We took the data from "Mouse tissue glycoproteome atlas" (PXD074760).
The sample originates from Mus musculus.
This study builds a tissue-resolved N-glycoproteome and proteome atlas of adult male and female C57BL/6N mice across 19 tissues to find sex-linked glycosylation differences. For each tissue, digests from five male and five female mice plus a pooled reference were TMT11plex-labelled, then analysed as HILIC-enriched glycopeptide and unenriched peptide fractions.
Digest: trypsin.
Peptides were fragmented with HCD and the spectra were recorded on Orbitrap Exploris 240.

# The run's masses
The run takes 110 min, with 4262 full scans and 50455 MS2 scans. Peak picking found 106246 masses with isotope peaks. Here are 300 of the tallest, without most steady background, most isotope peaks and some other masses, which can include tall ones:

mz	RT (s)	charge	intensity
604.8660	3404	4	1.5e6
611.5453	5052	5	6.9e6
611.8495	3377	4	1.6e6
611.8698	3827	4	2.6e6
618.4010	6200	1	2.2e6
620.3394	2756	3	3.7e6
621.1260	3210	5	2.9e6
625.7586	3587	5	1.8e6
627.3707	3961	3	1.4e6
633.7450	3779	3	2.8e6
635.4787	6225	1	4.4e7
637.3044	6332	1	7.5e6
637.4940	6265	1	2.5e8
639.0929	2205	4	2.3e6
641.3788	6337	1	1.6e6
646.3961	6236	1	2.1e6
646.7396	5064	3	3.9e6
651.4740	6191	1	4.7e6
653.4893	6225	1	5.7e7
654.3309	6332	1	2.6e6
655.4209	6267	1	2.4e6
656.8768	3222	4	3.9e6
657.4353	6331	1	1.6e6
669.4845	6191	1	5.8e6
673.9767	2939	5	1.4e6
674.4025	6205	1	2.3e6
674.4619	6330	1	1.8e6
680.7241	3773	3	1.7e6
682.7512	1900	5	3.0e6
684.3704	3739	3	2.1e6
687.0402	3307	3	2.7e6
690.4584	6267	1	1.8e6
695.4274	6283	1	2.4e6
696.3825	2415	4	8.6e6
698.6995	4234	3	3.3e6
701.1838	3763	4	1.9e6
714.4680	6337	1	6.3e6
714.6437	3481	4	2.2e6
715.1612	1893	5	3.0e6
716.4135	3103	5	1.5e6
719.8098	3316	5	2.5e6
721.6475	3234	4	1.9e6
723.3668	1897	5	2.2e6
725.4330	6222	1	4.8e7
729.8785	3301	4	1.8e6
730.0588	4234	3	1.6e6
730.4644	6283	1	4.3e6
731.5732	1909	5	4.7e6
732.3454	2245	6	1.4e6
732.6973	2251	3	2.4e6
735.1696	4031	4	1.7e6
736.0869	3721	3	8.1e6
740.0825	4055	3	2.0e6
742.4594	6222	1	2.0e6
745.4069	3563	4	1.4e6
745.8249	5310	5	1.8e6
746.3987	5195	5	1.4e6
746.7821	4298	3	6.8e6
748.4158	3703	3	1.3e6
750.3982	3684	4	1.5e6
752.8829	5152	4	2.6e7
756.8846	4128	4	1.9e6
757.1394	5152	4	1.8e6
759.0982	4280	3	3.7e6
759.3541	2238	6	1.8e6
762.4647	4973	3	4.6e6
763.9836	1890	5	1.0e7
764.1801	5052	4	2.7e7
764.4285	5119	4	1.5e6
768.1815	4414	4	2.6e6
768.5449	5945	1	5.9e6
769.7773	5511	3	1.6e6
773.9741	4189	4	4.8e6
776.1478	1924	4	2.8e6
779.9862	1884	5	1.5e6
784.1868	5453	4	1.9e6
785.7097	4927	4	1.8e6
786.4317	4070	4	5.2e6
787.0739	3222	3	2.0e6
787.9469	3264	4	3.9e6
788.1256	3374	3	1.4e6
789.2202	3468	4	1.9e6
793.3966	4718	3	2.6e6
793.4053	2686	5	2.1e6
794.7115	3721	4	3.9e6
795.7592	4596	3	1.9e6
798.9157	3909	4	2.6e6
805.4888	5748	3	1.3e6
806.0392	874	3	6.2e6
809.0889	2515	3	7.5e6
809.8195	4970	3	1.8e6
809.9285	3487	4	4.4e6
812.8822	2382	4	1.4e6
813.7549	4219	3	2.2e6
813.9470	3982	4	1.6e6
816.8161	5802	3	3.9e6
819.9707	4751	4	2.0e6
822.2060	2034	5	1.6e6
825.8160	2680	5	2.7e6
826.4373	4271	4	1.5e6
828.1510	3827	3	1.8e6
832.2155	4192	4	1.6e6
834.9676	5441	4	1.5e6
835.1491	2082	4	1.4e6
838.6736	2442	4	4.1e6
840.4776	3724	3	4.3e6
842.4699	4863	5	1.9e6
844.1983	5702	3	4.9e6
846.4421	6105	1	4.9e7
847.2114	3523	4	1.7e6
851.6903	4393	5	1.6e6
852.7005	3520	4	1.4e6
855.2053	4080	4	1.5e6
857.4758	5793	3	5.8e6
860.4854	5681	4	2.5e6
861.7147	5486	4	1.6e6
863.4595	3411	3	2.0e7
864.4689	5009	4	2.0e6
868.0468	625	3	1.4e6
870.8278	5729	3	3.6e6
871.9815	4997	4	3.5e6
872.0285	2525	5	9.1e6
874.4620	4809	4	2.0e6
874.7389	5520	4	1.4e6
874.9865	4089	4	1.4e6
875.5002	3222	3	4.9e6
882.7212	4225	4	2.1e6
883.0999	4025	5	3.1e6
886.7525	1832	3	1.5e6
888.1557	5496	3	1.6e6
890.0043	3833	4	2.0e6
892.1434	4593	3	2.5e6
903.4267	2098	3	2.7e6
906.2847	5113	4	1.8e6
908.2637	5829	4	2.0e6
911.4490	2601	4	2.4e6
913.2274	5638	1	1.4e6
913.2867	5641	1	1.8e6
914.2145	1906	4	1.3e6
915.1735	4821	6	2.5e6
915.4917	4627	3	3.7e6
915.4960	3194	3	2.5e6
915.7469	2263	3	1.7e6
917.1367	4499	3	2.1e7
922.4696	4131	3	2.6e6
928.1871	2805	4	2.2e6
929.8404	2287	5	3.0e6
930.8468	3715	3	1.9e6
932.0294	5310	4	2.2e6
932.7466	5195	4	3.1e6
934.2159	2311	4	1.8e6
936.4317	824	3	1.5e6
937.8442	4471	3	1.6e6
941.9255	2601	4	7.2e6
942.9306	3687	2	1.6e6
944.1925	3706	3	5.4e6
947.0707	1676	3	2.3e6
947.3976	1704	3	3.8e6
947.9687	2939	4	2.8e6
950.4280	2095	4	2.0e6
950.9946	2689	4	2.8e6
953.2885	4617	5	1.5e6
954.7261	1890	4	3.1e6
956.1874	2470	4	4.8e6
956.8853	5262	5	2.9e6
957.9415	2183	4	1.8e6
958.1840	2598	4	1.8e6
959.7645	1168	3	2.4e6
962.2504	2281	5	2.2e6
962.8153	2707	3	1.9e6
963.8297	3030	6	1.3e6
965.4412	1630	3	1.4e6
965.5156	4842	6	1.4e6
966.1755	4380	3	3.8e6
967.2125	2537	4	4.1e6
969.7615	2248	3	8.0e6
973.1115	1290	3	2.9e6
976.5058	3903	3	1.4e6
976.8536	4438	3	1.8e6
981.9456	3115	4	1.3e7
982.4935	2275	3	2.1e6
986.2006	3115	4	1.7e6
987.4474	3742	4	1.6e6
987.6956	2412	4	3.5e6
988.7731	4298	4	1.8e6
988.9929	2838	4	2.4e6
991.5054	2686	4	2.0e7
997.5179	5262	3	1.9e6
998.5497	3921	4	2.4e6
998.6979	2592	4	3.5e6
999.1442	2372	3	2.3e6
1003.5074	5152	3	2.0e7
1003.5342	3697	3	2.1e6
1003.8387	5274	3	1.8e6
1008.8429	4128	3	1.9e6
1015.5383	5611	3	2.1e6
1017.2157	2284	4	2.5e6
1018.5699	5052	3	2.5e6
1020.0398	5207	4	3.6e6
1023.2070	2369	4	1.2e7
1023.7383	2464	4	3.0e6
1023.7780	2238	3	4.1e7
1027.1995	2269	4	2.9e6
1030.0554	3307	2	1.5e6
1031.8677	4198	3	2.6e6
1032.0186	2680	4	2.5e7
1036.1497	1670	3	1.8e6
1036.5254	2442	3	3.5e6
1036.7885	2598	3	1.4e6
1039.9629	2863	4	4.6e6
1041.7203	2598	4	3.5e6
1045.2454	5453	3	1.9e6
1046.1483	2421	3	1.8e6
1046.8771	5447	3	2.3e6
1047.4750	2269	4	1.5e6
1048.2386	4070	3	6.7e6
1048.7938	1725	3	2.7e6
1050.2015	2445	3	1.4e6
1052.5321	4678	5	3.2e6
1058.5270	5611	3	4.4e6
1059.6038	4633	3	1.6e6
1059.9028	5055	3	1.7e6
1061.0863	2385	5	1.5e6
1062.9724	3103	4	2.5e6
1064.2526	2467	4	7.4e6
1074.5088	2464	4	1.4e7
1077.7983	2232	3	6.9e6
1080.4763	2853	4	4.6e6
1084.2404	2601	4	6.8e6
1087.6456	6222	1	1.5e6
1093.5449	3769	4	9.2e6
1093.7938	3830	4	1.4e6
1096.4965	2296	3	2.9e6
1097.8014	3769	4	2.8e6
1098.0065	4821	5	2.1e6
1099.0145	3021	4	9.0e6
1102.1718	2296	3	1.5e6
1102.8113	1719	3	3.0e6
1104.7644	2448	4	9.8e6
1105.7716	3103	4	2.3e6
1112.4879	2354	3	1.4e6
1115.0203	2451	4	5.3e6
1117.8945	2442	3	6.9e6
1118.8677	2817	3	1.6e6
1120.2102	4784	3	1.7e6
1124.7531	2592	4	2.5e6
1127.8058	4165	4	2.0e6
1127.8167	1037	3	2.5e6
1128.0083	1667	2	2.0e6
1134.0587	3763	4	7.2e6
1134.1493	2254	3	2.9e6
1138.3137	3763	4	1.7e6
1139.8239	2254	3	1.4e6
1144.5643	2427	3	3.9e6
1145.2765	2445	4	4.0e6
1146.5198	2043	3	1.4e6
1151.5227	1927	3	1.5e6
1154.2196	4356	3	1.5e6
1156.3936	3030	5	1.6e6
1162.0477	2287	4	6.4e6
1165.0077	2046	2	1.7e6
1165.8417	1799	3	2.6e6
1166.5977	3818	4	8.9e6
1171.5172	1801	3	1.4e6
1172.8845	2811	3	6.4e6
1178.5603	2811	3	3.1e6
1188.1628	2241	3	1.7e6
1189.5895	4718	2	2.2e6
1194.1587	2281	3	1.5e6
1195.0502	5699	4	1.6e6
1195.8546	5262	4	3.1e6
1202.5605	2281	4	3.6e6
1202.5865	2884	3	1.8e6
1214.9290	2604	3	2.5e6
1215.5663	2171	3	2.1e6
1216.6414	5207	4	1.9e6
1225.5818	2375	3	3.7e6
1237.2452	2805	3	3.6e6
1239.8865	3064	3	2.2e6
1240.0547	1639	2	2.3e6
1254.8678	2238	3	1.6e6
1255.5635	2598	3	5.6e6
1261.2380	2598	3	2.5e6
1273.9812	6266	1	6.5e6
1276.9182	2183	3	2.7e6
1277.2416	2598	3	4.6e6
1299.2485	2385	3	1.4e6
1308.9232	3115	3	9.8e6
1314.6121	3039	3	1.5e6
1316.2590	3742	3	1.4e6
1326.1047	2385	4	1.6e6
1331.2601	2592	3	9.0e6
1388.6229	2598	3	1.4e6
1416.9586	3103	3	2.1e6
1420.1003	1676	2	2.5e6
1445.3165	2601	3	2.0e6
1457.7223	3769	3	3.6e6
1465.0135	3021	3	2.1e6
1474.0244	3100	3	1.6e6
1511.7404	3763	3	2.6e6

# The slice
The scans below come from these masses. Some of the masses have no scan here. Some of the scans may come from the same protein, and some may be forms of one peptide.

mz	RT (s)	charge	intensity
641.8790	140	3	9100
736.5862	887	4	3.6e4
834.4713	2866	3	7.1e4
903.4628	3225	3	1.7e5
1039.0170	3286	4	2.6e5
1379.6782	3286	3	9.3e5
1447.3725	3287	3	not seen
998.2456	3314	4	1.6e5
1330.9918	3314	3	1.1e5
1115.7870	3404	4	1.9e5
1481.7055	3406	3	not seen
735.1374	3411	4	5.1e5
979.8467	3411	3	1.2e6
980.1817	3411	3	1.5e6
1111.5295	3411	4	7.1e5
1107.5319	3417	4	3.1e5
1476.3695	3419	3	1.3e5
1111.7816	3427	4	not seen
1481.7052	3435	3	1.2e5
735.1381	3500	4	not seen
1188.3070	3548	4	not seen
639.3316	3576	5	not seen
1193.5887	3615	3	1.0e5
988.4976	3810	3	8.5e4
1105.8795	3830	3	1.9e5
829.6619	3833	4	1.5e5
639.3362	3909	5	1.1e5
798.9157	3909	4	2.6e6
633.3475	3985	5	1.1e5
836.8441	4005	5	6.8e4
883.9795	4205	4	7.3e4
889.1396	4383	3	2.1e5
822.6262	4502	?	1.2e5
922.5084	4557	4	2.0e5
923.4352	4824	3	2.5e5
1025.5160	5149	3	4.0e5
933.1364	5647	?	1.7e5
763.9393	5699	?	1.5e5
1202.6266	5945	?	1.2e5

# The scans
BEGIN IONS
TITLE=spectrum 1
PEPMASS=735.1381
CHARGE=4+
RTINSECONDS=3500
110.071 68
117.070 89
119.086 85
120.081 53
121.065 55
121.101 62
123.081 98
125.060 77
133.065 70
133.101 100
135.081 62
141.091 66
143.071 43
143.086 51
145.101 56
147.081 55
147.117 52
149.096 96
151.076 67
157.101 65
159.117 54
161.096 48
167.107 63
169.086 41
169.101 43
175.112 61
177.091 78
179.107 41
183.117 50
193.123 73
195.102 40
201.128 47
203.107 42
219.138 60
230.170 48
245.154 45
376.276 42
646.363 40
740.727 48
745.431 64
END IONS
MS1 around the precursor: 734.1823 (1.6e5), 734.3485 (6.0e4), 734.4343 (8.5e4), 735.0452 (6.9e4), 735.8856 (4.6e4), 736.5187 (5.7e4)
Possible sequences:
1) [TMT6plex]-TTDVVVAGEFDQGSDEENVQVLK[TMT6plex] | 60%
Assigned peaks: 745.431 b5; 120.081 imm. F; 230.170 tag ion; 376.276 y1; 646.363 b4

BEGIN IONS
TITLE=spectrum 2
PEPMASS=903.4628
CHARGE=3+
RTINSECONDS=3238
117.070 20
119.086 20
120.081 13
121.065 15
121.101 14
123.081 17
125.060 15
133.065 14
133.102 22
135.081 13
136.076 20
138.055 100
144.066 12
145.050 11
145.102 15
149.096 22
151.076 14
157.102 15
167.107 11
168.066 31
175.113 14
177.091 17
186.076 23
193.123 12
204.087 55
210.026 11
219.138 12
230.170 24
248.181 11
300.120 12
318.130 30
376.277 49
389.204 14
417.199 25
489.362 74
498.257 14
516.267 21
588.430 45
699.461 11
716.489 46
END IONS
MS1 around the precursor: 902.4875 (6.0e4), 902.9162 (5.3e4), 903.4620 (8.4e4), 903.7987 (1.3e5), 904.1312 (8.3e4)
Possible sequences:
1) TTDVVVAGEFDQGSDEENVQVLK[TMT6plex] | 90%
Assigned peaks: 489.362 y2; 376.277 y1; 716.489 y4; 588.430 y3; 318.130 b3; 417.199 b4; 230.170 tag ion; 516.267 b5; 498.257 b5-18; 389.204 a4; 120.081 imm. F; 300.120 b3-18; 699.461 y4-17

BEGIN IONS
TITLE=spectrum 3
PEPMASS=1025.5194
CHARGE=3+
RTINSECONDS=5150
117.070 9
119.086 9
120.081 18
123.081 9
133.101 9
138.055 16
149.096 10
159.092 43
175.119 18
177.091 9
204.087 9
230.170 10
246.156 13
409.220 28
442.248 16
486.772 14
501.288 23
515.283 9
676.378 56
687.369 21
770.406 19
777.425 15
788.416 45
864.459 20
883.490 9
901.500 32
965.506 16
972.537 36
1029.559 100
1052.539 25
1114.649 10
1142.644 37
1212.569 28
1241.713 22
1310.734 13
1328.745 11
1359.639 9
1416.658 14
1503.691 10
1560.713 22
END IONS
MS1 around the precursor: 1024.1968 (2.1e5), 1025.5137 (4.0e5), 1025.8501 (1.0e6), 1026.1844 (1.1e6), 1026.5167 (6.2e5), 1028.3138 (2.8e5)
Possible sequences:
1) [TMT6plex]-DGVWTLAGIVSWGSGFC[Carbamidomethyl]STSTPAVYAR | 99%
Assigned peaks: 1029.559 b8; 676.378 y6; 788.416 b5; 159.092 imm. W; 1142.644 b9; 972.537 b7; 901.500 b6; 1212.569 y11; 409.220 y3; 1052.539 y10; 501.288 b3; 1241.713 b10; 1560.713 y15; 687.369 b4; 864.459 y8; 770.406 b5-18; 120.081 imm. F; 175.119 y1; 965.506 y9; 777.425 y7; 1416.658 y13; 1310.734 b11-18; 246.156 y2; 1328.745 b11; 230.170 tag ion; 1503.691 y14; 1114.649 a9; 1359.639 y12; 883.490 b6-18

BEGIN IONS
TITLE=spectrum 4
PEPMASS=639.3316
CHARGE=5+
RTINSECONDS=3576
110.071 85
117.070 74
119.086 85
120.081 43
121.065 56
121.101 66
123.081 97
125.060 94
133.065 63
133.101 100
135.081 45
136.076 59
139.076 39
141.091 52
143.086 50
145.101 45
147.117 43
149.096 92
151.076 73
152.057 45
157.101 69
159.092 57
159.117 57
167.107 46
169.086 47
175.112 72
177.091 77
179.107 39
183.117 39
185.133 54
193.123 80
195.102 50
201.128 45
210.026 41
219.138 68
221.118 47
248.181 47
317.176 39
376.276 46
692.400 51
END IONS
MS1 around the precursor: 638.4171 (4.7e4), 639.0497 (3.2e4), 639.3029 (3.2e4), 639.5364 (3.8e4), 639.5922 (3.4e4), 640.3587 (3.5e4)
Possible sequences:
1) [TMT6plex]-TGFHFC[Carbamidomethyl]GGSLISENWVVTAAHC[Carbamidomethyl]GVK[TMT6plex] | 60%
Assigned peaks: 110.071 imm. H; 159.092 imm. W; 692.400 y4; 376.276 y1; 120.081 imm. F

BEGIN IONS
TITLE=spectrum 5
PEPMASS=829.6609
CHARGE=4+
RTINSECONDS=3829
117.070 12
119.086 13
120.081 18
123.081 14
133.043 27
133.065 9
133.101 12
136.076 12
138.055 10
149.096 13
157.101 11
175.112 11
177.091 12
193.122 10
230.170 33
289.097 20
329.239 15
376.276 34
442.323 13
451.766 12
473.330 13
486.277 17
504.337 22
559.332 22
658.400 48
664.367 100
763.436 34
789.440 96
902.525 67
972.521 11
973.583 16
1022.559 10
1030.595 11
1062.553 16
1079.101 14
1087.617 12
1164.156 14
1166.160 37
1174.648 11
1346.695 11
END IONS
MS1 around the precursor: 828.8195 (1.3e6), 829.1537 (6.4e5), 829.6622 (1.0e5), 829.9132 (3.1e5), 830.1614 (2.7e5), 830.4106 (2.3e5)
Possible sequences:
1) [TMT6plex]-ITDVMIC[Carbamidomethyl]AGASGVSSC[Carbamidomethyl]MGDSGGPLVC[Carbamidomethyl]QK[TMT6plex] | 99%
Assigned peaks: 664.367 y3; 789.440 b5; 902.525 b6; 658.400 b4; 376.276 y1; 763.436 y4; 230.170 tag ion; 133.043 imm. C(cam); 559.332 b3; 504.337 y2; 289.097 int. C[Carbamidomethyl]Q; 1062.553 b7; 1087.617 y8; 1030.595 y7; 1346.695 y11; 1174.648 y9

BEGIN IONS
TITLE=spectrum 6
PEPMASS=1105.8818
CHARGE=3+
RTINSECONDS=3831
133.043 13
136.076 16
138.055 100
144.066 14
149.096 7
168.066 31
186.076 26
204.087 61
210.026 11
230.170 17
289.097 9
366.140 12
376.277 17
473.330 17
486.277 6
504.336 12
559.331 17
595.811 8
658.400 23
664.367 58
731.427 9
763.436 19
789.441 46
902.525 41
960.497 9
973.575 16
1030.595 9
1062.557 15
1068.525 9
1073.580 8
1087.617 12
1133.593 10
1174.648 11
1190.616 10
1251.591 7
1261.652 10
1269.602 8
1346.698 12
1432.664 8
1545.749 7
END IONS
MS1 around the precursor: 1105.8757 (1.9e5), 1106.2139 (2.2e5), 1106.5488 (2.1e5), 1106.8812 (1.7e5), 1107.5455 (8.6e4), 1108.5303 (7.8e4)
Same neutral mass as scan 5, at another charge and at about the same time. The peaks in common include scan 5's y1, y2, y3, y4, y7, y8, y9 and y11.
Possible sequences:
1) [TMT6plex]-ITDVMIC[Carbamidomethyl]AGASGVSSC[Carbamidomethyl]MGDSGGPLVC[Carbamidomethyl]QK[TMT6plex] | 99%
Assigned peaks: 664.367 y3; 789.441 b5; 902.525 b6; 658.400 b4; 763.436 y4; 376.277 y1; 230.170 tag ion; 559.331 b3; 973.575 y6; 1062.557 b7; 133.043 imm. C(cam); 1087.617 y8; 1346.698 y11; 504.336 y2; 1174.648 y9; 1261.652 b10; 1133.593 b8; 1190.616 b9; 1030.595 y7; 289.097 int. C[Carbamidomethyl]Q

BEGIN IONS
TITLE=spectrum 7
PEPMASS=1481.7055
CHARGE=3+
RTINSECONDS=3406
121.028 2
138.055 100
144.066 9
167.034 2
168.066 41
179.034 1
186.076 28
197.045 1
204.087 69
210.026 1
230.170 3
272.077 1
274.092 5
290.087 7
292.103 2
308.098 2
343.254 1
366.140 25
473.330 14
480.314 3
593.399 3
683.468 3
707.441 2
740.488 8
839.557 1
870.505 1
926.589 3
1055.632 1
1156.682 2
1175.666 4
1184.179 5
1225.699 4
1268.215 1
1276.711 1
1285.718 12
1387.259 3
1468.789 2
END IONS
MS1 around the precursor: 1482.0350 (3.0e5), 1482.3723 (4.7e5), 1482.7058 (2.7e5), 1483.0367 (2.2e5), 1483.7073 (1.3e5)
Possible sequences:
1) [TMT6plex]-LHINYNNLTESVGPLPK[TMT6plex], glycosylated (about 2076 Da of glycan, composition uncertain) | 90%
Assigned peaks: 138.055 HexNAc fragment; 204.087 HexNAc; 168.066 HexNAc-2H2O; 186.076 HexNAc-H2O; 366.140 HexHexNAc; 473.330 y2; 1285.718 Y1^2; 144.066 HexNAc fragment; 740.488 y5; 274.092 NeuAc-H2O; 1184.179 Y0^2; 683.468 y4; 926.589 y7; 480.314 b2; 593.399 b3; 1387.259 Y2^2; 230.170 tag ion; 707.441 b4; 292.103 NeuAc; 1156.682 y9; 839.557 y6; 1055.632 y8; 343.254 b1; 870.505 b5

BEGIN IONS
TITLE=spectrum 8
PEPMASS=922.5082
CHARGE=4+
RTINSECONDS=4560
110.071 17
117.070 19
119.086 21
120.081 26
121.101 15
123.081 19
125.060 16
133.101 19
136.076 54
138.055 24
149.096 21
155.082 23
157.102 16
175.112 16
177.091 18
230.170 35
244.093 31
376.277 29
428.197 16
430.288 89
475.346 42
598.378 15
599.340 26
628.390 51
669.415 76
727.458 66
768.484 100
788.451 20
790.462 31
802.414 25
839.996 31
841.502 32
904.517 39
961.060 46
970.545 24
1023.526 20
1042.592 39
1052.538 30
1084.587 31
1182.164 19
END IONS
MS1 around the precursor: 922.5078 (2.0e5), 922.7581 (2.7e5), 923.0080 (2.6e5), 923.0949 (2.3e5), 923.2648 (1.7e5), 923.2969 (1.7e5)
Possible sequences:
1) [TMT6plex]-SIPTVNENLENYYLEVNELEK[TMT6plex]FDVK[TMT6plex] | 99%
Assigned peaks: 430.288 b2; 727.458 b5; 136.076 imm. Y; 628.390 b4; 961.060 y12^2; 475.346 y2; 1042.592 y13^2; 904.517 y11^2; 230.170 tag ion; 841.502 b6; 839.996 y10^2; 790.462 y9^2; 244.093 int. NE; 1084.587 b8; 376.277 y1; 120.081 imm. F; 970.545 b7

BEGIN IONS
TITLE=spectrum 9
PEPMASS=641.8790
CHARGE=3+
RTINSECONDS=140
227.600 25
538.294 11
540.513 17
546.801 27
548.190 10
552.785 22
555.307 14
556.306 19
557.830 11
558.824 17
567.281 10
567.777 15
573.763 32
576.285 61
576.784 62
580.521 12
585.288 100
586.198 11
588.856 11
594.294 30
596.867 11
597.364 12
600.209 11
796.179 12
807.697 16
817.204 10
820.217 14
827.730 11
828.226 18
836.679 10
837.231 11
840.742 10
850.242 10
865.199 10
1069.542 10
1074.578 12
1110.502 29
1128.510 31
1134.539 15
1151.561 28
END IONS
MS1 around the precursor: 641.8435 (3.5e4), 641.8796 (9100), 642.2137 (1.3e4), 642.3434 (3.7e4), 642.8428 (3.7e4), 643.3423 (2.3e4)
Possible sequences: unidentified

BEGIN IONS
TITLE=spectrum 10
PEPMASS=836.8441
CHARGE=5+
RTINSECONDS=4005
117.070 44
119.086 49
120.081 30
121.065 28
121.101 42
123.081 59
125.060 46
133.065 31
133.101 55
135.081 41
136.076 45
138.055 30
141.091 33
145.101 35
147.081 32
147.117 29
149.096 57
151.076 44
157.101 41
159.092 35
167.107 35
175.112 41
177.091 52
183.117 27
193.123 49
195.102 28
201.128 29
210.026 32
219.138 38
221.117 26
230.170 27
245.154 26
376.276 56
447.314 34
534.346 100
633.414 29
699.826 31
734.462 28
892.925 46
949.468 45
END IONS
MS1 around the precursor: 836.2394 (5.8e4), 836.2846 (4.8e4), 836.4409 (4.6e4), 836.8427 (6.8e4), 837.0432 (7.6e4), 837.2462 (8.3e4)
Possible sequences:
1) [TMT6plex]-VSMHQDNHGYIC[Carbamidomethyl]LLIQGATK[TMT6plex]EDAGWYTVSAK[TMT6plex] | 90%
Assigned peaks: 534.346 y3; 376.276 y1; 892.925 b13^2; 949.468 b14^2; 136.076 imm. Y; 159.092 imm. W; 447.314 y2; 699.826 b10^2; 633.414 y4; 734.462 y5; 230.170 tag ion

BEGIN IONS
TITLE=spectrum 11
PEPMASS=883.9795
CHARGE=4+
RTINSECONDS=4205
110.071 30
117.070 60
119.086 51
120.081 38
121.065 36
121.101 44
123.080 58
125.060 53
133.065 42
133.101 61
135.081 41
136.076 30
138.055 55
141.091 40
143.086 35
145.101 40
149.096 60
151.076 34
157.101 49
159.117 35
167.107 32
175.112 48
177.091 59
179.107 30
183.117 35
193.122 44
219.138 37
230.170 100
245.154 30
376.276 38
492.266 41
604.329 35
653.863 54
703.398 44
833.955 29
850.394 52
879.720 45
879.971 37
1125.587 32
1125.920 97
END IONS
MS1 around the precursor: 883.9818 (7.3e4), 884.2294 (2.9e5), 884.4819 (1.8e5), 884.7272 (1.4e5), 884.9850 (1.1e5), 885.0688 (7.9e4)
Possible sequences:
1) [TMT6plex]-FDGWDK[TMT6plex]VVFNTMQSGQWGK[TMT6plex]EEK[TMT6plex] | 90%
Assigned peaks: 230.170 tag ion; 653.863 b7^2; 850.394 b5; 879.720 precursor-17^4; 703.398 b8^2; 492.266 b2; 120.081 imm. F; 376.276 y1; 879.971 precursor-17^4 iso1; 604.329 b6^2; 833.955 b10^2

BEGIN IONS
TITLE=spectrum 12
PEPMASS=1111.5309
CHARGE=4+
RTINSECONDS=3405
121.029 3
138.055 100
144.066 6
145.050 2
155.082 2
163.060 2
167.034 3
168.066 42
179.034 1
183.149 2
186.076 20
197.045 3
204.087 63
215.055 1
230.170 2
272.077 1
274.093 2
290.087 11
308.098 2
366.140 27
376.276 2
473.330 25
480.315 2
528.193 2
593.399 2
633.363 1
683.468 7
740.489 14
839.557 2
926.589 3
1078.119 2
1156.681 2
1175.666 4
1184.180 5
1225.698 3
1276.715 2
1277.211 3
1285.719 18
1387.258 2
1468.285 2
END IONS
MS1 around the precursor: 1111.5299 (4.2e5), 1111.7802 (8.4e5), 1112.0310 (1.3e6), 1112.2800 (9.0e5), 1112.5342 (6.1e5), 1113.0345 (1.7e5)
Possible sequences:
1) [TMT6plex]-LHINYNNLTESVGPLPK[TMT6plex] with an N-glycan of about 2076 Da, composition not settled | 90%
Assigned peaks: 138.055 HexNAc fragment; 204.087 HexNAc; 168.066 HexNAc-2H2O; 366.140 HexHexNAc; 473.330 y2; 186.076 HexNAc-H2O; 1285.719 Y1^2; 740.489 y5; 683.468 y4; 144.066 HexNAc fragment; 1184.180 Y0^2; 926.589 y7; 230.170 tag ion; 1387.258 Y2^2; 593.399 b3; 480.315 b2; 376.276 y1; 274.093 NeuAc-H2O; 839.557 y6; 1468.285 Y3^2; 155.082 int. GP; 1156.681 y9; 528.193 Hex2HexNAc

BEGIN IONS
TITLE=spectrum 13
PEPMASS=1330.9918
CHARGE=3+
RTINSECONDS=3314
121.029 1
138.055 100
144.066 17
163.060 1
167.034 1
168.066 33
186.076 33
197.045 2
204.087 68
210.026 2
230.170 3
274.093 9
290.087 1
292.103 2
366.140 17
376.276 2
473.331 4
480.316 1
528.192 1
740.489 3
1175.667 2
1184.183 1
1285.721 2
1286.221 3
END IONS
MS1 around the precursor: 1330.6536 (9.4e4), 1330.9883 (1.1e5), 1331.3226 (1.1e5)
Possible sequences:
1) [TMT6plex]-LHINYNNLTESVGPLPK[TMT6plex] carrying about 1623 Da of N-glycan of unsettled composition, taking the precursor as the M+1 isotope peak | 90%
Assigned peaks: 138.055 HexNAc fragment; 204.087 HexNAc; 168.066 HexNAc-2H2O; 186.076 HexNAc-H2O; 144.066 HexNAc fragment; 366.140 HexHexNAc; 473.331 y2; 1286.221 Y1^2 iso1; 740.489 y5; 230.170 tag ion; 1285.721 Y1^2; 376.276 y1; 528.192 Hex2HexNAc; 480.316 b2; 1184.183 Y0^2

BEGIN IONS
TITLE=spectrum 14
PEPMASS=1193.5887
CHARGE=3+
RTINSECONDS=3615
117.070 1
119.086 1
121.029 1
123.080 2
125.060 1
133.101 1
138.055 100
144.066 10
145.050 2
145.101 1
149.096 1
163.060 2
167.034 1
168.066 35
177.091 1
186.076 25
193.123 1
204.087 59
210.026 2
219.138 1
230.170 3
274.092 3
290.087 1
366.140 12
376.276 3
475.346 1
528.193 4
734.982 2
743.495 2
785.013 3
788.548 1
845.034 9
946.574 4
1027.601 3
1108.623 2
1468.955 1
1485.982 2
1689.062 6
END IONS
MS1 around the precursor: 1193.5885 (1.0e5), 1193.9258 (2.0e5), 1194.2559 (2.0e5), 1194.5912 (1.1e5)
Possible sequences:
1) [TMT6plex]-QLNISLLVK[TMT6plex] carrying about 2093 Da of N-glycan of unsettled composition | 90%
Assigned peaks: 138.055 HexNAc fragment; 204.087 HexNAc; 168.066 HexNAc-2H2O; 186.076 HexNAc-H2O; 366.140 HexHexNAc; 144.066 HexNAc fragment; 845.034 Y1^2; 1689.062 Y1; 946.574 Y2^2; 528.193 Hex2HexNAc; 230.170 tag ion; 1027.601 Y3^2; 376.276 y1; 1485.982 Y0; 1108.623 Y4^2; 743.495 Y0^2; 788.548 y5; 475.346 y2

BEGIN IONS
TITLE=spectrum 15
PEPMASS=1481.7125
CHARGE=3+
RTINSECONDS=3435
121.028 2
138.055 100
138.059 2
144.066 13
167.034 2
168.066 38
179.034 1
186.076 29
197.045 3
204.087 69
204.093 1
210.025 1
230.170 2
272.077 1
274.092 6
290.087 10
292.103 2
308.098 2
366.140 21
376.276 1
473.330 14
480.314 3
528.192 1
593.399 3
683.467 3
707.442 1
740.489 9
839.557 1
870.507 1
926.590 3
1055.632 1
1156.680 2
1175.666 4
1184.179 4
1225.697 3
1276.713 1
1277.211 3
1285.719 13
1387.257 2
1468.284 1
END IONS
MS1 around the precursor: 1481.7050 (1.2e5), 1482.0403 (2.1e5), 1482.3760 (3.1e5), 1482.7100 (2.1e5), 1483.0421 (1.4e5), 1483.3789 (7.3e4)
Possible sequences:
1) [TMT6plex]-LHINYNNLTESVGPLPK[TMT6plex] carrying about 2076 Da of N-glycan of unsettled composition | 90%
Assigned peaks: 138.055 HexNAc fragment; 204.087 HexNAc; 168.066 HexNAc-2H2O; 186.076 HexNAc-H2O; 366.140 HexHexNAc; 473.330 y2; 1285.719 Y1^2; 144.066 HexNAc fragment; 740.489 y5; 274.092 NeuAc-H2O; 1184.179 Y0^2; 480.314 b2; 683.467 y4; 593.399 b3; 926.590 y7; 230.170 tag ion; 292.103 NeuAc; 1387.257 Y2^2; 1156.680 y9; 839.557 y6; 707.442 b4; 528.192 Hex2HexNAc; 376.276 y1; 1468.284 Y3^2; 1055.632 y8; 870.507 b5

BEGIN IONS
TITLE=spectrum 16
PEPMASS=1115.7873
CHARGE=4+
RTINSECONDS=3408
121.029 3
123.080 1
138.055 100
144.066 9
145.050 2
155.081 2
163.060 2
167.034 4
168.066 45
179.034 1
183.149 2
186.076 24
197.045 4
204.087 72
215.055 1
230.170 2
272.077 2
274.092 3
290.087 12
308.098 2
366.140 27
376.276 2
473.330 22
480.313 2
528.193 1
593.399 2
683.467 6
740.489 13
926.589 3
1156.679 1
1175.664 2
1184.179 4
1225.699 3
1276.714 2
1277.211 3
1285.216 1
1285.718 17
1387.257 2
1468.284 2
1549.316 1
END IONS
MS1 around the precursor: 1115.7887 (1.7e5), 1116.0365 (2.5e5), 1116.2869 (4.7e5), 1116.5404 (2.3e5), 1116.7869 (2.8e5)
Possible sequences:
1) [TMT6plex]-LHINYNNLTESVGPLPK[TMT6plex] plus an N-glycan near 2093 Da; its composition is open | 90%
Assigned peaks: 138.055 HexNAc fragment; 204.087 HexNAc; 168.066 HexNAc-2H2O; 366.140 HexHexNAc; 186.076 HexNAc-H2O; 473.330 y2; 1285.718 Y1^2; 740.489 y5; 144.066 HexNAc fragment; 683.467 y4; 1184.179 Y0^2; 926.589 y7; 1387.257 Y2^2; 230.170 tag ion; 376.276 y1; 1468.284 Y3^2; 593.399 b3; 155.081 int. GP; 480.313 b2; 1156.679 y9; 528.193 Hex2HexNAc; 1549.316 Y4^2

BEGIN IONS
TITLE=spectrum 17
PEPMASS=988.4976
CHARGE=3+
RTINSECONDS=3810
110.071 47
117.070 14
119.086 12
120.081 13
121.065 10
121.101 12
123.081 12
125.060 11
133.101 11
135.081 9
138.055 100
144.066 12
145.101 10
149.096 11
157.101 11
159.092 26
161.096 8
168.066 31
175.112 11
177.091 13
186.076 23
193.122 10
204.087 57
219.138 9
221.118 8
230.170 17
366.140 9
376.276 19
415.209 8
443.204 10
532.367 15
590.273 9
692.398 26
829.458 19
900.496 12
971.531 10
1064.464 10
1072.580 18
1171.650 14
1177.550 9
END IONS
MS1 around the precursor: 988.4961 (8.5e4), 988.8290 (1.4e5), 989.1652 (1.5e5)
Possible sequences:
1) TGFHFC[Carbamidomethyl]GGSLISENWVVTAAHC[Carbamidomethyl]GVK[TMT6plex] | 99%
Assigned peaks: 110.071 imm. H; 692.398 y4; 159.092 imm. W; 376.276 y1; 829.458 y5; 1072.580 y8; 230.170 tag ion; 532.367 y3; 1171.650 y9; 120.081 imm. F; 900.496 y6; 971.531 y7; 1064.464 b10; 443.204 b4; 1177.550 b11; 590.273 b5; 415.209 a4

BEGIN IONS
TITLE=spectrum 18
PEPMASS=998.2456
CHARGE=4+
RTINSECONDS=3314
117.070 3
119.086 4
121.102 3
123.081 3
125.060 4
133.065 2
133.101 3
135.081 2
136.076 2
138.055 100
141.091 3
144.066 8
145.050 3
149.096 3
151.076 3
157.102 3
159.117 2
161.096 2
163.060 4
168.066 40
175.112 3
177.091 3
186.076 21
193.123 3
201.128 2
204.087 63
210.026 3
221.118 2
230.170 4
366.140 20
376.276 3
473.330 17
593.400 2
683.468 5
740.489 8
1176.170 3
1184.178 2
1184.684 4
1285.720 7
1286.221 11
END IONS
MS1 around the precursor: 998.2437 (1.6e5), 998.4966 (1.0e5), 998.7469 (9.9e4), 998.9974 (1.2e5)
Possible sequences:
1) [TMT6plex]-LHINYNNLTESVGPLPK[TMT6plex] carrying about 1623 Da of N-glycan of unsettled composition | 90%
Assigned peaks: 138.055 HexNAc fragment; 204.087 HexNAc; 168.066 HexNAc-2H2O; 186.076 HexNAc-H2O; 366.140 HexHexNAc; 473.330 y2; 1286.221 Y1^2 iso1; 740.489 y5; 144.066 HexNAc fragment; 1285.720 Y1^2; 683.468 y4; 230.170 tag ion; 1184.684 Y0^2 iso1; 376.276 y1; 136.076 imm. Y; 1184.178 Y0^2; 593.400 b3

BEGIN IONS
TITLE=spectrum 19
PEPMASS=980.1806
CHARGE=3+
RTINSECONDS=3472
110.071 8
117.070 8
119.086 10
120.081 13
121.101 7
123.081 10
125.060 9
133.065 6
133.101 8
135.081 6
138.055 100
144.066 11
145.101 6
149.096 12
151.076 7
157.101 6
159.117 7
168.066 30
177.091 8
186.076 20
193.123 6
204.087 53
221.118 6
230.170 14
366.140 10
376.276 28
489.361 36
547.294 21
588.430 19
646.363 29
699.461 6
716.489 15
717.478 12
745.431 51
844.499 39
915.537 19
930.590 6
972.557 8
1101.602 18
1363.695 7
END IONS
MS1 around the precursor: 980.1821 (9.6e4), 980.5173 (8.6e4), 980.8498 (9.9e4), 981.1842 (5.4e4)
Relative to scan 2, this peptide measures about 230.15 Da heavier. Recurring here: that scan's y1, y2, y3 and y4.
Possible sequences:
1) [TMT6plex]-TTDVVVAGEFDQGSDEEN[Deamidated]VQVLK[TMT6plex] | 55%
2) [TMT6plex]-TTDVVVAGEFDQGSDEENVQVLK[TMT6plex] selected as M+1 | 25%
3) [TMT6plex]-TTDVVVAGEFDQGSDEENVQ[Deamidated]VLK[TMT6plex] | 10%
4) [TMT6plex]-TTDVVVAGEFDQ[Deamidated]GSDEENVQVLK[TMT6plex] | 5%
Assigned peaks under the best match: 745.431 b5; 844.499 b6; 489.361 y2; 646.363 b4; 376.276 y1; 547.294 b3; 915.537 b7; 588.430 y3; 1101.602 b9; 716.489 y4; 230.170 tag ion; 120.081 imm. F; 972.557 b8; 1363.695 b11; 699.461 y4-17; 930.590 y6

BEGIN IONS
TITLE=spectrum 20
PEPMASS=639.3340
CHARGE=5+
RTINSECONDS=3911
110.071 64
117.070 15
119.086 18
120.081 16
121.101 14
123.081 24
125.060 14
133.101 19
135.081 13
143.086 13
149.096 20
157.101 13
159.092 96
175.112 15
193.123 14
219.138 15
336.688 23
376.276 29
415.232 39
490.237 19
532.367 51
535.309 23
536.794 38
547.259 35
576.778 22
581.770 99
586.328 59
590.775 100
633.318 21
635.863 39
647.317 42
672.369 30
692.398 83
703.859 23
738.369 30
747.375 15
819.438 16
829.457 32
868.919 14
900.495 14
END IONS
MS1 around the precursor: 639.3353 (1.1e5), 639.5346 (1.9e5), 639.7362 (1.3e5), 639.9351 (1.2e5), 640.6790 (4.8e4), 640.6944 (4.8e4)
Against scan 17, this peptide measures about 229.16 Da heavier. Recurring here: scan 17's y1, y3, y4, y5 and y6. Moved by the same mass: scan 17's b4 to 672.369, b5 to 819.438.
Possible sequences:
1) [TMT6plex]-TGFHFC[Carbamidomethyl]GGSLISENWVVTAAHC[Carbamidomethyl]GVK[TMT6plex] | 99%
Assigned peaks: 590.775 b9^2; 581.770 b9-18^2; 159.092 imm. W; 692.398 y4; 110.071 imm. H; 586.328 y9^2; 532.367 y3; 647.317 b10^2; 415.232 y5^2; 635.863 y10^2; 536.794 y8^2; 547.259 b8^2; 829.457 y5; 738.369 b12-18^2; 672.369 b4; 376.276 y1; 336.688 b4^2; 703.859 b11^2; 535.309 b3; 490.237 b6^2; 120.081 imm. F; 819.438 b5; 747.375 b12^2; 868.919 b14^2; 900.495 y6

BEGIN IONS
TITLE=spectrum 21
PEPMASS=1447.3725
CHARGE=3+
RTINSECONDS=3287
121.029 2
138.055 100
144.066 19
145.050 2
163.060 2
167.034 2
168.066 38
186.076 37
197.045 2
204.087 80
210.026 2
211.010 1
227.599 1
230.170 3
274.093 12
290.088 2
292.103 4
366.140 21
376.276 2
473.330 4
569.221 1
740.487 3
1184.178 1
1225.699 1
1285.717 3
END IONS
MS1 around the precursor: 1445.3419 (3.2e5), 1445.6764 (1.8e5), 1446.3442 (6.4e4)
Possible sequences: not identified

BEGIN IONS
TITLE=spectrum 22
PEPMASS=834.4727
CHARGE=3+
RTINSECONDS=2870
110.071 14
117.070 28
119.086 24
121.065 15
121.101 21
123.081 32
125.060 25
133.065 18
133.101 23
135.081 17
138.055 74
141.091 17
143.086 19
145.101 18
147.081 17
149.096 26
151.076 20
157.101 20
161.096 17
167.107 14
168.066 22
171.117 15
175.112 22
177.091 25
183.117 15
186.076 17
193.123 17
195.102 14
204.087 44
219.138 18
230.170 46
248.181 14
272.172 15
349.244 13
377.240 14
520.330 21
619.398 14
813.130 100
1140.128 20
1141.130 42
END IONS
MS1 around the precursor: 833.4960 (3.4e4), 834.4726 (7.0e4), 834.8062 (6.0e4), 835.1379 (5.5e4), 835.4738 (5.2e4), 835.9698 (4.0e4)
Possible sequences:
1) [TMT6plex]-FIM[Oxidation]ESGAK[TMT6plex]GC[Carbamidomethyl]EVVVSGK[TMT6plex] | 60%
Assigned peaks: 813.130 precursor-64^3; 230.170 tag ion; 520.330 y3; 377.240 b1; 619.398 y4; 349.244 a1

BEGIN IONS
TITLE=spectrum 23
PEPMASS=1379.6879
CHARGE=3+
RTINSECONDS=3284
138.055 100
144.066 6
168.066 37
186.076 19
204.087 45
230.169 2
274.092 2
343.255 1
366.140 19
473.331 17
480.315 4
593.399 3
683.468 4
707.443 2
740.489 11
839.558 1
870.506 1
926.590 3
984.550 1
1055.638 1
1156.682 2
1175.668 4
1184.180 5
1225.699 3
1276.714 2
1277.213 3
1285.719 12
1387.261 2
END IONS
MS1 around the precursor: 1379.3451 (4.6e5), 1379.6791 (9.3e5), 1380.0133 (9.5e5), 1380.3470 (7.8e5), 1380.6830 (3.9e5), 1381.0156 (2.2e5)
Possible sequences:
1) [TMT6plex]-LHINYNNLTESVGPLPK[TMT6plex] plus an N-glycan near 1769 Da; its composition is open, taking the precursor as the M+1 isotope peak | 90%
Assigned peaks: 138.055 HexNAc fragment; 204.087 HexNAc; 168.066 HexNAc-2H2O; 366.140 HexHexNAc; 186.076 HexNAc-H2O; 473.331 y2; 1285.719 Y1^2; 740.489 y5; 144.066 HexNAc fragment; 1184.180 Y0^2; 683.468 y4; 480.315 b2; 593.399 b3; 926.590 y7; 230.169 tag ion; 707.443 b4; 1387.261 Y2^2; 1156.682 y9; 839.558 y6; 870.506 b5; 984.550 b6; 343.255 b1; 1055.638 y8

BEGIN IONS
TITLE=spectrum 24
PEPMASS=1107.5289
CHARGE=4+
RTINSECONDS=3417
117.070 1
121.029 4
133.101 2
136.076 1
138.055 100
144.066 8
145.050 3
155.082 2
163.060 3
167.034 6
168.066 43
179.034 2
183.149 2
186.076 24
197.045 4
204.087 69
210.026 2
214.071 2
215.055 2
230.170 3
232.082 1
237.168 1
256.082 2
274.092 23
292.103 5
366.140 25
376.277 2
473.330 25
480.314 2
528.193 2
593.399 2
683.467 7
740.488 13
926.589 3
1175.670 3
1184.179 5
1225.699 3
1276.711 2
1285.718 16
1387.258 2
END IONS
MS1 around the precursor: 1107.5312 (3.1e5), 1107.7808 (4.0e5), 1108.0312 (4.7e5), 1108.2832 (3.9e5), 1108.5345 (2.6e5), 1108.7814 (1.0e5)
Possible sequences:
1) [TMT6plex]-LHINYNNLTESVGPLPK[TMT6plex], glycosylated (about 2060 Da of glycan, composition uncertain) | 90%
Assigned peaks: 138.055 HexNAc fragment; 204.087 HexNAc; 168.066 HexNAc-2H2O; 473.330 y2; 366.140 HexHexNAc; 186.076 HexNAc-H2O; 274.092 NeuAc-H2O; 1285.718 Y1^2; 740.488 y5; 144.066 HexNAc fragment; 683.467 y4; 292.103 NeuAc; 1184.179 Y0^2; 230.170 tag ion; 926.589 y7; 593.399 b3; 376.277 y1; 1387.258 Y2^2; 155.082 int. GP; 480.314 b2; 528.193 Hex2HexNAc; 136.076 imm. Y; 237.168 y2^2

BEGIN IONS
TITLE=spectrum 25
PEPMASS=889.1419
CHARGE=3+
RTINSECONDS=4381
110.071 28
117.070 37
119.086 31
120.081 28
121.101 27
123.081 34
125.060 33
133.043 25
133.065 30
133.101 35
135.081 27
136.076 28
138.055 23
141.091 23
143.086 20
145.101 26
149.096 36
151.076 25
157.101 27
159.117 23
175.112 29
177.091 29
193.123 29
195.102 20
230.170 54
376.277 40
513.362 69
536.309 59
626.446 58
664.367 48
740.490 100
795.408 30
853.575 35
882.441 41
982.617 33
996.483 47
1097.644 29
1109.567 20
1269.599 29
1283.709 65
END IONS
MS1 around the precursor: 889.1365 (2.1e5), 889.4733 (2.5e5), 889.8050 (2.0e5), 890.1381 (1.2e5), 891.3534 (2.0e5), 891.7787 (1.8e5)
Possible sequences:
1) [TMT6plex]-GLIINLEDGEIC[Carbamidomethyl]LNSMQC[Carbamidomethyl]K[TMT6plex] | 99%
Assigned peaks: 740.490 b5; 513.362 b3; 1283.709 b10; 536.309 y2; 626.446 b4; 230.170 tag ion; 664.367 y3; 996.483 y6; 882.441 y5; 376.277 y1; 853.575 b6; 982.617 b7; 795.408 y4; 1269.599 y8; 1097.644 b8; 133.043 imm. C(cam); 1109.567 y7

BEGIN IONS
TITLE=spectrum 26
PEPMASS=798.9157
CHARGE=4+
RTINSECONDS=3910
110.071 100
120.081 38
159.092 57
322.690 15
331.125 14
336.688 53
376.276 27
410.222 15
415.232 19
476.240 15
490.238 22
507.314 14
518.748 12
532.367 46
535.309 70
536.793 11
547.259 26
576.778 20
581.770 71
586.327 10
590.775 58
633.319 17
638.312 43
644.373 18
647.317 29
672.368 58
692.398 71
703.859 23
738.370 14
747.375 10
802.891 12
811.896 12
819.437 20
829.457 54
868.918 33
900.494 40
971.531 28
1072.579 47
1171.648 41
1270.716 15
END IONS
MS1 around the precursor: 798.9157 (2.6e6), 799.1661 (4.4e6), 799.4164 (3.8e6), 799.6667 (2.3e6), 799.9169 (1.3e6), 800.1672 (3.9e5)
Same neutral mass as scan 20, at another charge and at about the same time. The peaks in common include scan 20's y1, y3, y4, y5, y5^2, y6, y8^2 and y9^2.
Possible sequences:
1) [TMT6plex]-TGFHFC[Carbamidomethyl]GGSLISENWVVTAAHC[Carbamidomethyl]GVK[TMT6plex] | 99%
Assigned peaks: 110.071 imm. H; 581.770 b9-18^2; 692.398 y4; 535.309 b3; 590.775 b9^2; 672.368 b4; 159.092 imm. W; 829.457 y5; 336.688 b4^2; 1072.579 y8; 532.367 y3; 638.312 b10-18^2; 1171.648 y9; 900.494 y6; 120.081 imm. F; 868.918 b14^2; 647.317 b10^2; 971.531 y7; 376.276 y1; 547.259 b8^2; 703.859 b11^2; 490.238 b6^2; 819.437 b5; 415.232 y5^2; 644.373 a4; 410.222 b5^2; 1270.716 y10; 331.125 int. SEN; 738.370 b12-18^2; 507.314 a3; 802.891 b13-18^2; 518.748 b7^2; 811.896 b13^2; 536.793 y8^2; 586.327 y9^2; 747.375 b12^2

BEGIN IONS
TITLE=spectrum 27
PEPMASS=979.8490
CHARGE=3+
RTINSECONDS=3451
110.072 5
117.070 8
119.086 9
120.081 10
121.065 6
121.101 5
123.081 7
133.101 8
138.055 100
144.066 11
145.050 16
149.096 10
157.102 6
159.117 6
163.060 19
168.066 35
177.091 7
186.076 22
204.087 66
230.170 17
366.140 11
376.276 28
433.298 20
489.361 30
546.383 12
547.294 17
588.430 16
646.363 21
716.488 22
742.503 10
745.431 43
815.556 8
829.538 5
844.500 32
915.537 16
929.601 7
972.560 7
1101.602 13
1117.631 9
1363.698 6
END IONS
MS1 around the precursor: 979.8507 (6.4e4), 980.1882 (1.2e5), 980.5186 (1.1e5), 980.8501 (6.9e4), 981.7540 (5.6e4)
Against scan 2, the neutral mass is about 229.16 Da heavier. Recurring here: scan 2's y1, y2, y3 and y4. Moved by the same mass: scan 2's b3 to 547.294, b4 to 646.363, b5 to 745.431.
Possible sequences:
1) [TMT6plex]-TTDVVVAGEFDQGSDEENVQVLK[TMT6plex] | 99%
Assigned peaks: 745.431 b5; 844.500 b6; 489.361 y2; 376.276 y1; 716.488 y4; 646.363 b4; 547.294 b3; 230.170 tag ion; 915.537 b7; 588.430 y3; 1101.602 b9; 120.081 imm. F; 815.556 y5; 929.601 y6; 972.560 b8; 1363.698 b11

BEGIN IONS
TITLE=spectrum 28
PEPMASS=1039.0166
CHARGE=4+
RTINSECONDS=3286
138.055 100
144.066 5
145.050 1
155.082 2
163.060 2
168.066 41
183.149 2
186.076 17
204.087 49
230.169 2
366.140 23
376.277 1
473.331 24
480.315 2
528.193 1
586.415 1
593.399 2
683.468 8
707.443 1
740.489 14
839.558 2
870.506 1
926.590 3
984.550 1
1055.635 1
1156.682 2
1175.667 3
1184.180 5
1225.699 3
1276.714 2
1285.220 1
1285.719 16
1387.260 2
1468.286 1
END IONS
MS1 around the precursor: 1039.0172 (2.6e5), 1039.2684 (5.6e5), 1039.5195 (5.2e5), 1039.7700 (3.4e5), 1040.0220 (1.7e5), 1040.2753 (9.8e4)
Possible sequences:
1) [TMT6plex]-LHINYNNLTESVGPLPK[TMT6plex], glycosylated (about 1785 Da of glycan, composition uncertain), taking the precursor as the M+1 isotope peak | 90%
Assigned peaks: 138.055 HexNAc fragment; 204.087 HexNAc; 168.066 HexNAc-2H2O; 473.331 y2; 366.140 HexHexNAc; 186.076 HexNAc-H2O; 1285.719 Y1^2; 740.489 y5; 683.468 y4; 1184.180 Y0^2; 144.066 HexNAc fragment; 926.590 y7; 593.399 b3; 1387.260 Y2^2; 480.315 b2; 155.082 int. GP; 1156.682 y9; 839.558 y6; 230.169 tag ion; 984.550 b6; 528.193 Hex2HexNAc; 870.506 b5; 1468.286 Y3^2; 376.277 y1; 707.443 b4; 1055.635 y8; 586.415 y3

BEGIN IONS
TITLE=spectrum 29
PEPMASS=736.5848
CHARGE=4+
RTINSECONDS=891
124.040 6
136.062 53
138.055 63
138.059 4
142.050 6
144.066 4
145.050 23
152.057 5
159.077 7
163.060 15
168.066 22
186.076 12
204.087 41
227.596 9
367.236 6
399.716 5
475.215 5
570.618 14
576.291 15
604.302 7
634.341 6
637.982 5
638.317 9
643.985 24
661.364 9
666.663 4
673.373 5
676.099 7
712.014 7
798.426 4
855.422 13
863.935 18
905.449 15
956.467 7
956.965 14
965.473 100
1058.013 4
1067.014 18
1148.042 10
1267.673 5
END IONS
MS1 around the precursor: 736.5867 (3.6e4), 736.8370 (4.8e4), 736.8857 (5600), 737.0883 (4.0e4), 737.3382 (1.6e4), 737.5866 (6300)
Possible sequences:
1) [TMT6plex]-HMNETSHTQGSLR with an N-glycan of about 1216 Da, composition not settled | 90%
Assigned peaks: 965.473 Y1^2; 138.055 HexNAc fragment; 204.087 HexNAc; 643.985 Y1^3; 168.066 HexNAc-2H2O; 863.935 Y0^2; 1067.014 Y2^2; 576.291 Y0^3; 186.076 HexNAc-H2O; 1148.042 Y3^2; 661.364 y6; 367.236 b1; 399.716 y7^2; 798.426 y7; 144.066 HexNAc fragment

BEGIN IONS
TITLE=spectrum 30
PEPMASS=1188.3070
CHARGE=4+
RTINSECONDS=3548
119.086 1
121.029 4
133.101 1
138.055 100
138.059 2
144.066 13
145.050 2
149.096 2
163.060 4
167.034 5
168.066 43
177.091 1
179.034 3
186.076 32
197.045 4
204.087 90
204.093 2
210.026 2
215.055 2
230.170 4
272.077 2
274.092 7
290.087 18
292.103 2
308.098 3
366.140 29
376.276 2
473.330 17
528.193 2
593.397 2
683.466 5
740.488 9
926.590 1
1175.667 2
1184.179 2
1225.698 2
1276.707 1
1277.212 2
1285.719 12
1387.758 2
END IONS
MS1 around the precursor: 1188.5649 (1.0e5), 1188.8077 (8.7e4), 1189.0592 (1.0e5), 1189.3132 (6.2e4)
Possible sequences:
1) [TMT6plex]-LHINYNNLTESVGPLPK[TMT6plex] plus an N-glycan near 2383 Da; its composition is open | 90%
Assigned peaks: 138.055 HexNAc fragment; 204.087 HexNAc; 168.066 HexNAc-2H2O; 186.076 HexNAc-H2O; 366.140 HexHexNAc; 290.087 NeuGc-H2O; 473.330 y2; 144.066 HexNAc fragment; 1285.719 Y1^2; 740.488 y5; 683.466 y4; 230.170 tag ion; 308.098 NeuGc; 1184.179 Y0^2; 376.276 y1; 528.193 Hex2HexNAc; 593.397 b3; 926.590 y7

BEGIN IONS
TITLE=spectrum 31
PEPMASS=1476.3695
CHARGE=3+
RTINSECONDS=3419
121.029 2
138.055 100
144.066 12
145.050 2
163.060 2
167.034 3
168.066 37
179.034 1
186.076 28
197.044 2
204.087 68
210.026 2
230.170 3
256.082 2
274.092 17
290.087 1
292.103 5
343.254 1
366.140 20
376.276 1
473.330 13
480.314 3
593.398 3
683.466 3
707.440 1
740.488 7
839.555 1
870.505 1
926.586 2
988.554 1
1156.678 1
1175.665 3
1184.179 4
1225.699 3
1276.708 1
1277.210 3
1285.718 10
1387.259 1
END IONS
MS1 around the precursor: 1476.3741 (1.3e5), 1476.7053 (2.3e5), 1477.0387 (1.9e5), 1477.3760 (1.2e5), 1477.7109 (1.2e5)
Possible sequences:
1) [TMT6plex]-LHINYNNLTESVGPLPK[TMT6plex] with an N-glycan of about 2060 Da, composition not settled | 90%
Assigned peaks: 138.055 HexNAc fragment; 204.087 HexNAc; 168.066 HexNAc-2H2O; 186.076 HexNAc-H2O; 366.140 HexHexNAc; 274.092 NeuAc-H2O; 473.330 y2; 144.066 HexNAc fragment; 1285.718 Y1^2; 740.488 y5; 292.103 NeuAc; 1184.179 Y0^2; 683.466 y4; 480.314 b2; 230.170 tag ion; 593.398 b3; 926.586 y7; 707.440 b4; 343.254 b1; 1387.259 Y2^2; 839.555 y6; 376.276 y1; 870.505 b5; 1156.678 y9

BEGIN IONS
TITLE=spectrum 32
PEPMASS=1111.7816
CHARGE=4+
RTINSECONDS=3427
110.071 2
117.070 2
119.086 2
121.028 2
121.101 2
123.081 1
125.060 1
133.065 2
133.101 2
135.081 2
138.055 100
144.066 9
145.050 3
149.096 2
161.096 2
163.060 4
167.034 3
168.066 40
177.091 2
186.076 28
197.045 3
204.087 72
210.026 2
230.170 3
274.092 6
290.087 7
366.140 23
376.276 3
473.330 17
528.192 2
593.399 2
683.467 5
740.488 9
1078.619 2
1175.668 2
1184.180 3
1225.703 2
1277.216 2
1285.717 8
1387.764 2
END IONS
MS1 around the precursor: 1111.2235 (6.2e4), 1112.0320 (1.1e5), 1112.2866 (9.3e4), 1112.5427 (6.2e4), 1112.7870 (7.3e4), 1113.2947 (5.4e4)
Possible sequences:
1) [TMT6plex]-LHINYNNLTESVGPLPK[TMT6plex] carrying about 2077 Da of N-glycan of unsettled composition | 90%
Assigned peaks: 138.055 HexNAc fragment; 204.087 HexNAc; 168.066 HexNAc-2H2O; 186.076 HexNAc-H2O; 366.140 HexHexNAc; 473.330 y2; 144.066 HexNAc fragment; 740.488 y5; 1285.717 Y1^2; 683.467 y4; 230.170 tag ion; 376.276 y1; 1184.180 Y0^2; 528.192 Hex2HexNAc; 110.071 imm. H; 593.399 b3

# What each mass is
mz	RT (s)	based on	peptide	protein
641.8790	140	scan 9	unlabelled	-
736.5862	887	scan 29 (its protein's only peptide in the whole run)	[TMT6plex]-HMNETSHTQGSLR, glycosylated (about 1216 Da of glycan, composition uncertain)	Ntrk2 (rests on one peptide)
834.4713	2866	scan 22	[TMT6plex]-FIM[Oxidation]ESGAK[TMT6plex]GC[Carbamidomethyl]EVVVSGK[TMT6plex] (uncertain)	Rps3, if the peptide is right
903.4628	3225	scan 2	TTDVVVAGEFDQGSDEENVQVLK[TMT6plex]	Ctrb1
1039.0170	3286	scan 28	[TMT6plex]-LHINYNNLTESVGPLPK[TMT6plex] with an N-glycan of about 1785 Da, composition not settled, taking the precursor as the M+1 isotope peak	Lum
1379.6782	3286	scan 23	[TMT6plex]-LHINYNNLTESVGPLPK[TMT6plex] carrying about 1769 Da of N-glycan of unsettled composition, taking the precursor as the M+1 isotope peak	Lum
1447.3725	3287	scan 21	unlabelled	-
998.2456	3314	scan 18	[TMT6plex]-LHINYNNLTESVGPLPK[TMT6plex] with an N-glycan of about 1623 Da, composition not settled	Lum
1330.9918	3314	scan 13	[TMT6plex]-LHINYNNLTESVGPLPK[TMT6plex] carrying about 1623 Da of N-glycan of unsettled composition, taking the precursor as the M+1 isotope peak	Lum
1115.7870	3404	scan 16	[TMT6plex]-LHINYNNLTESVGPLPK[TMT6plex] with an N-glycan of about 2093 Da, composition not settled	Lum
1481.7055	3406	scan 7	[TMT6plex]-LHINYNNLTESVGPLPK[TMT6plex] carrying about 2076 Da of N-glycan of unsettled composition	Lum
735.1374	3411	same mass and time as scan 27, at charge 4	[TMT6plex]-TTDVVVAGEFDQGSDEENVQVLK[TMT6plex]	Ctrb1
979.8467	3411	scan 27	[TMT6plex]-TTDVVVAGEFDQGSDEENVQVLK[TMT6plex]	Ctrb1
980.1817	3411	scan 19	[TMT6plex]-TTDVVVAGEFDQGSDEEN[Deamidated]VQVLK[TMT6plex] (modification uncertain)	Ctrb1
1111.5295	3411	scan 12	[TMT6plex]-LHINYNNLTESVGPLPK[TMT6plex] plus an N-glycan near 2076 Da; its composition is open	Lum
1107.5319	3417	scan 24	[TMT6plex]-LHINYNNLTESVGPLPK[TMT6plex] plus an N-glycan near 2060 Da; its composition is open	Lum
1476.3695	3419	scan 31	[TMT6plex]-LHINYNNLTESVGPLPK[TMT6plex] plus an N-glycan near 2060 Da; its composition is open	Lum
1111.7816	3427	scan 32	[TMT6plex]-LHINYNNLTESVGPLPK[TMT6plex] with an N-glycan of about 2077 Da, composition not settled	Lum
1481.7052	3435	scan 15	[TMT6plex]-LHINYNNLTESVGPLPK[TMT6plex] carrying about 2076 Da of N-glycan of unsettled composition	Lum
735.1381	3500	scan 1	[TMT6plex]-TTDVVVAGEFDQGSDEENVQVLK[TMT6plex] (uncertain)	Ctrb1, if the peptide is right
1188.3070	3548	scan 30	[TMT6plex]-LHINYNNLTESVGPLPK[TMT6plex] plus an N-glycan near 2383 Da; its composition is open	Lum
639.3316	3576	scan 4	[TMT6plex]-TGFHFC[Carbamidomethyl]GGSLISENWVVTAAHC[Carbamidomethyl]GVK[TMT6plex] (uncertain)	Ctrb1, if the peptide is right
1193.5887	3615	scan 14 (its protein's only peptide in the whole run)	[TMT6plex]-QLNISLLVK[TMT6plex], glycosylated (about 2093 Da of glycan, composition uncertain)	Plvap (rests on one peptide)
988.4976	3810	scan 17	TGFHFC[Carbamidomethyl]GGSLISENWVVTAAHC[Carbamidomethyl]GVK[TMT6plex]	Ctrb1
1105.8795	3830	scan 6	[TMT6plex]-ITDVMIC[Carbamidomethyl]AGASGVSSC[Carbamidomethyl]MGDSGGPLVC[Carbamidomethyl]QK[TMT6plex]	Ctrb1
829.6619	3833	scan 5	[TMT6plex]-ITDVMIC[Carbamidomethyl]AGASGVSSC[Carbamidomethyl]MGDSGGPLVC[Carbamidomethyl]QK[TMT6plex]	Ctrb1
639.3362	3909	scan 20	[TMT6plex]-TGFHFC[Carbamidomethyl]GGSLISENWVVTAAHC[Carbamidomethyl]GVK[TMT6plex]	Ctrb1
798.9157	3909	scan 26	[TMT6plex]-TGFHFC[Carbamidomethyl]GGSLISENWVVTAAHC[Carbamidomethyl]GVK[TMT6plex]	Ctrb1
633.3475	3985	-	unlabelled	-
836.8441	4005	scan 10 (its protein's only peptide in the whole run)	[TMT6plex]-VSMHQDNHGYIC[Carbamidomethyl]LLIQGATK[TMT6plex]EDAGWYTVSAK[TMT6plex]	Palld (rests on one peptide)
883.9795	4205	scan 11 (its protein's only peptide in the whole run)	[TMT6plex]-FDGWDK[TMT6plex]VVFNTMQSGQWGK[TMT6plex]EEK[TMT6plex]	Lgals4 (rests on one peptide)
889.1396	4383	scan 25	[TMT6plex]-GLIINLEDGEIC[Carbamidomethyl]LNSMQC[Carbamidomethyl]K[TMT6plex]	Clps
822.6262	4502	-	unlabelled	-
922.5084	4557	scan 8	[TMT6plex]-SIPTVNENLENYYLEVNELEK[TMT6plex]FDVK[TMT6plex]	Lum
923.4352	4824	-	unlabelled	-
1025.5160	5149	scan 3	[TMT6plex]-DGVWTLAGIVSWGSGFC[Carbamidomethyl]STSTPAVYAR	Ctrb1
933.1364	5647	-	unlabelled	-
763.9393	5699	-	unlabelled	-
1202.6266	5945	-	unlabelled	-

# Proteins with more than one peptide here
- Scans 2, 3, 5, 6, 17, 19, 20, 26 and 27: 4 peptides of Chymotrypsinogen B (Ctrb1, Q9CR35). These scans cover residues 55-102 and 194-248 of its 263 residues. Scans 1 and 4 may belong here too.
- Scans 7, 8, 12, 13, 15, 16, 18, 23, 24, 28, 30, 31 and 32: 2 peptides of Lumican (Lum, P51885). These scans cover residues 121-137 and 268-292 of its 338 residues.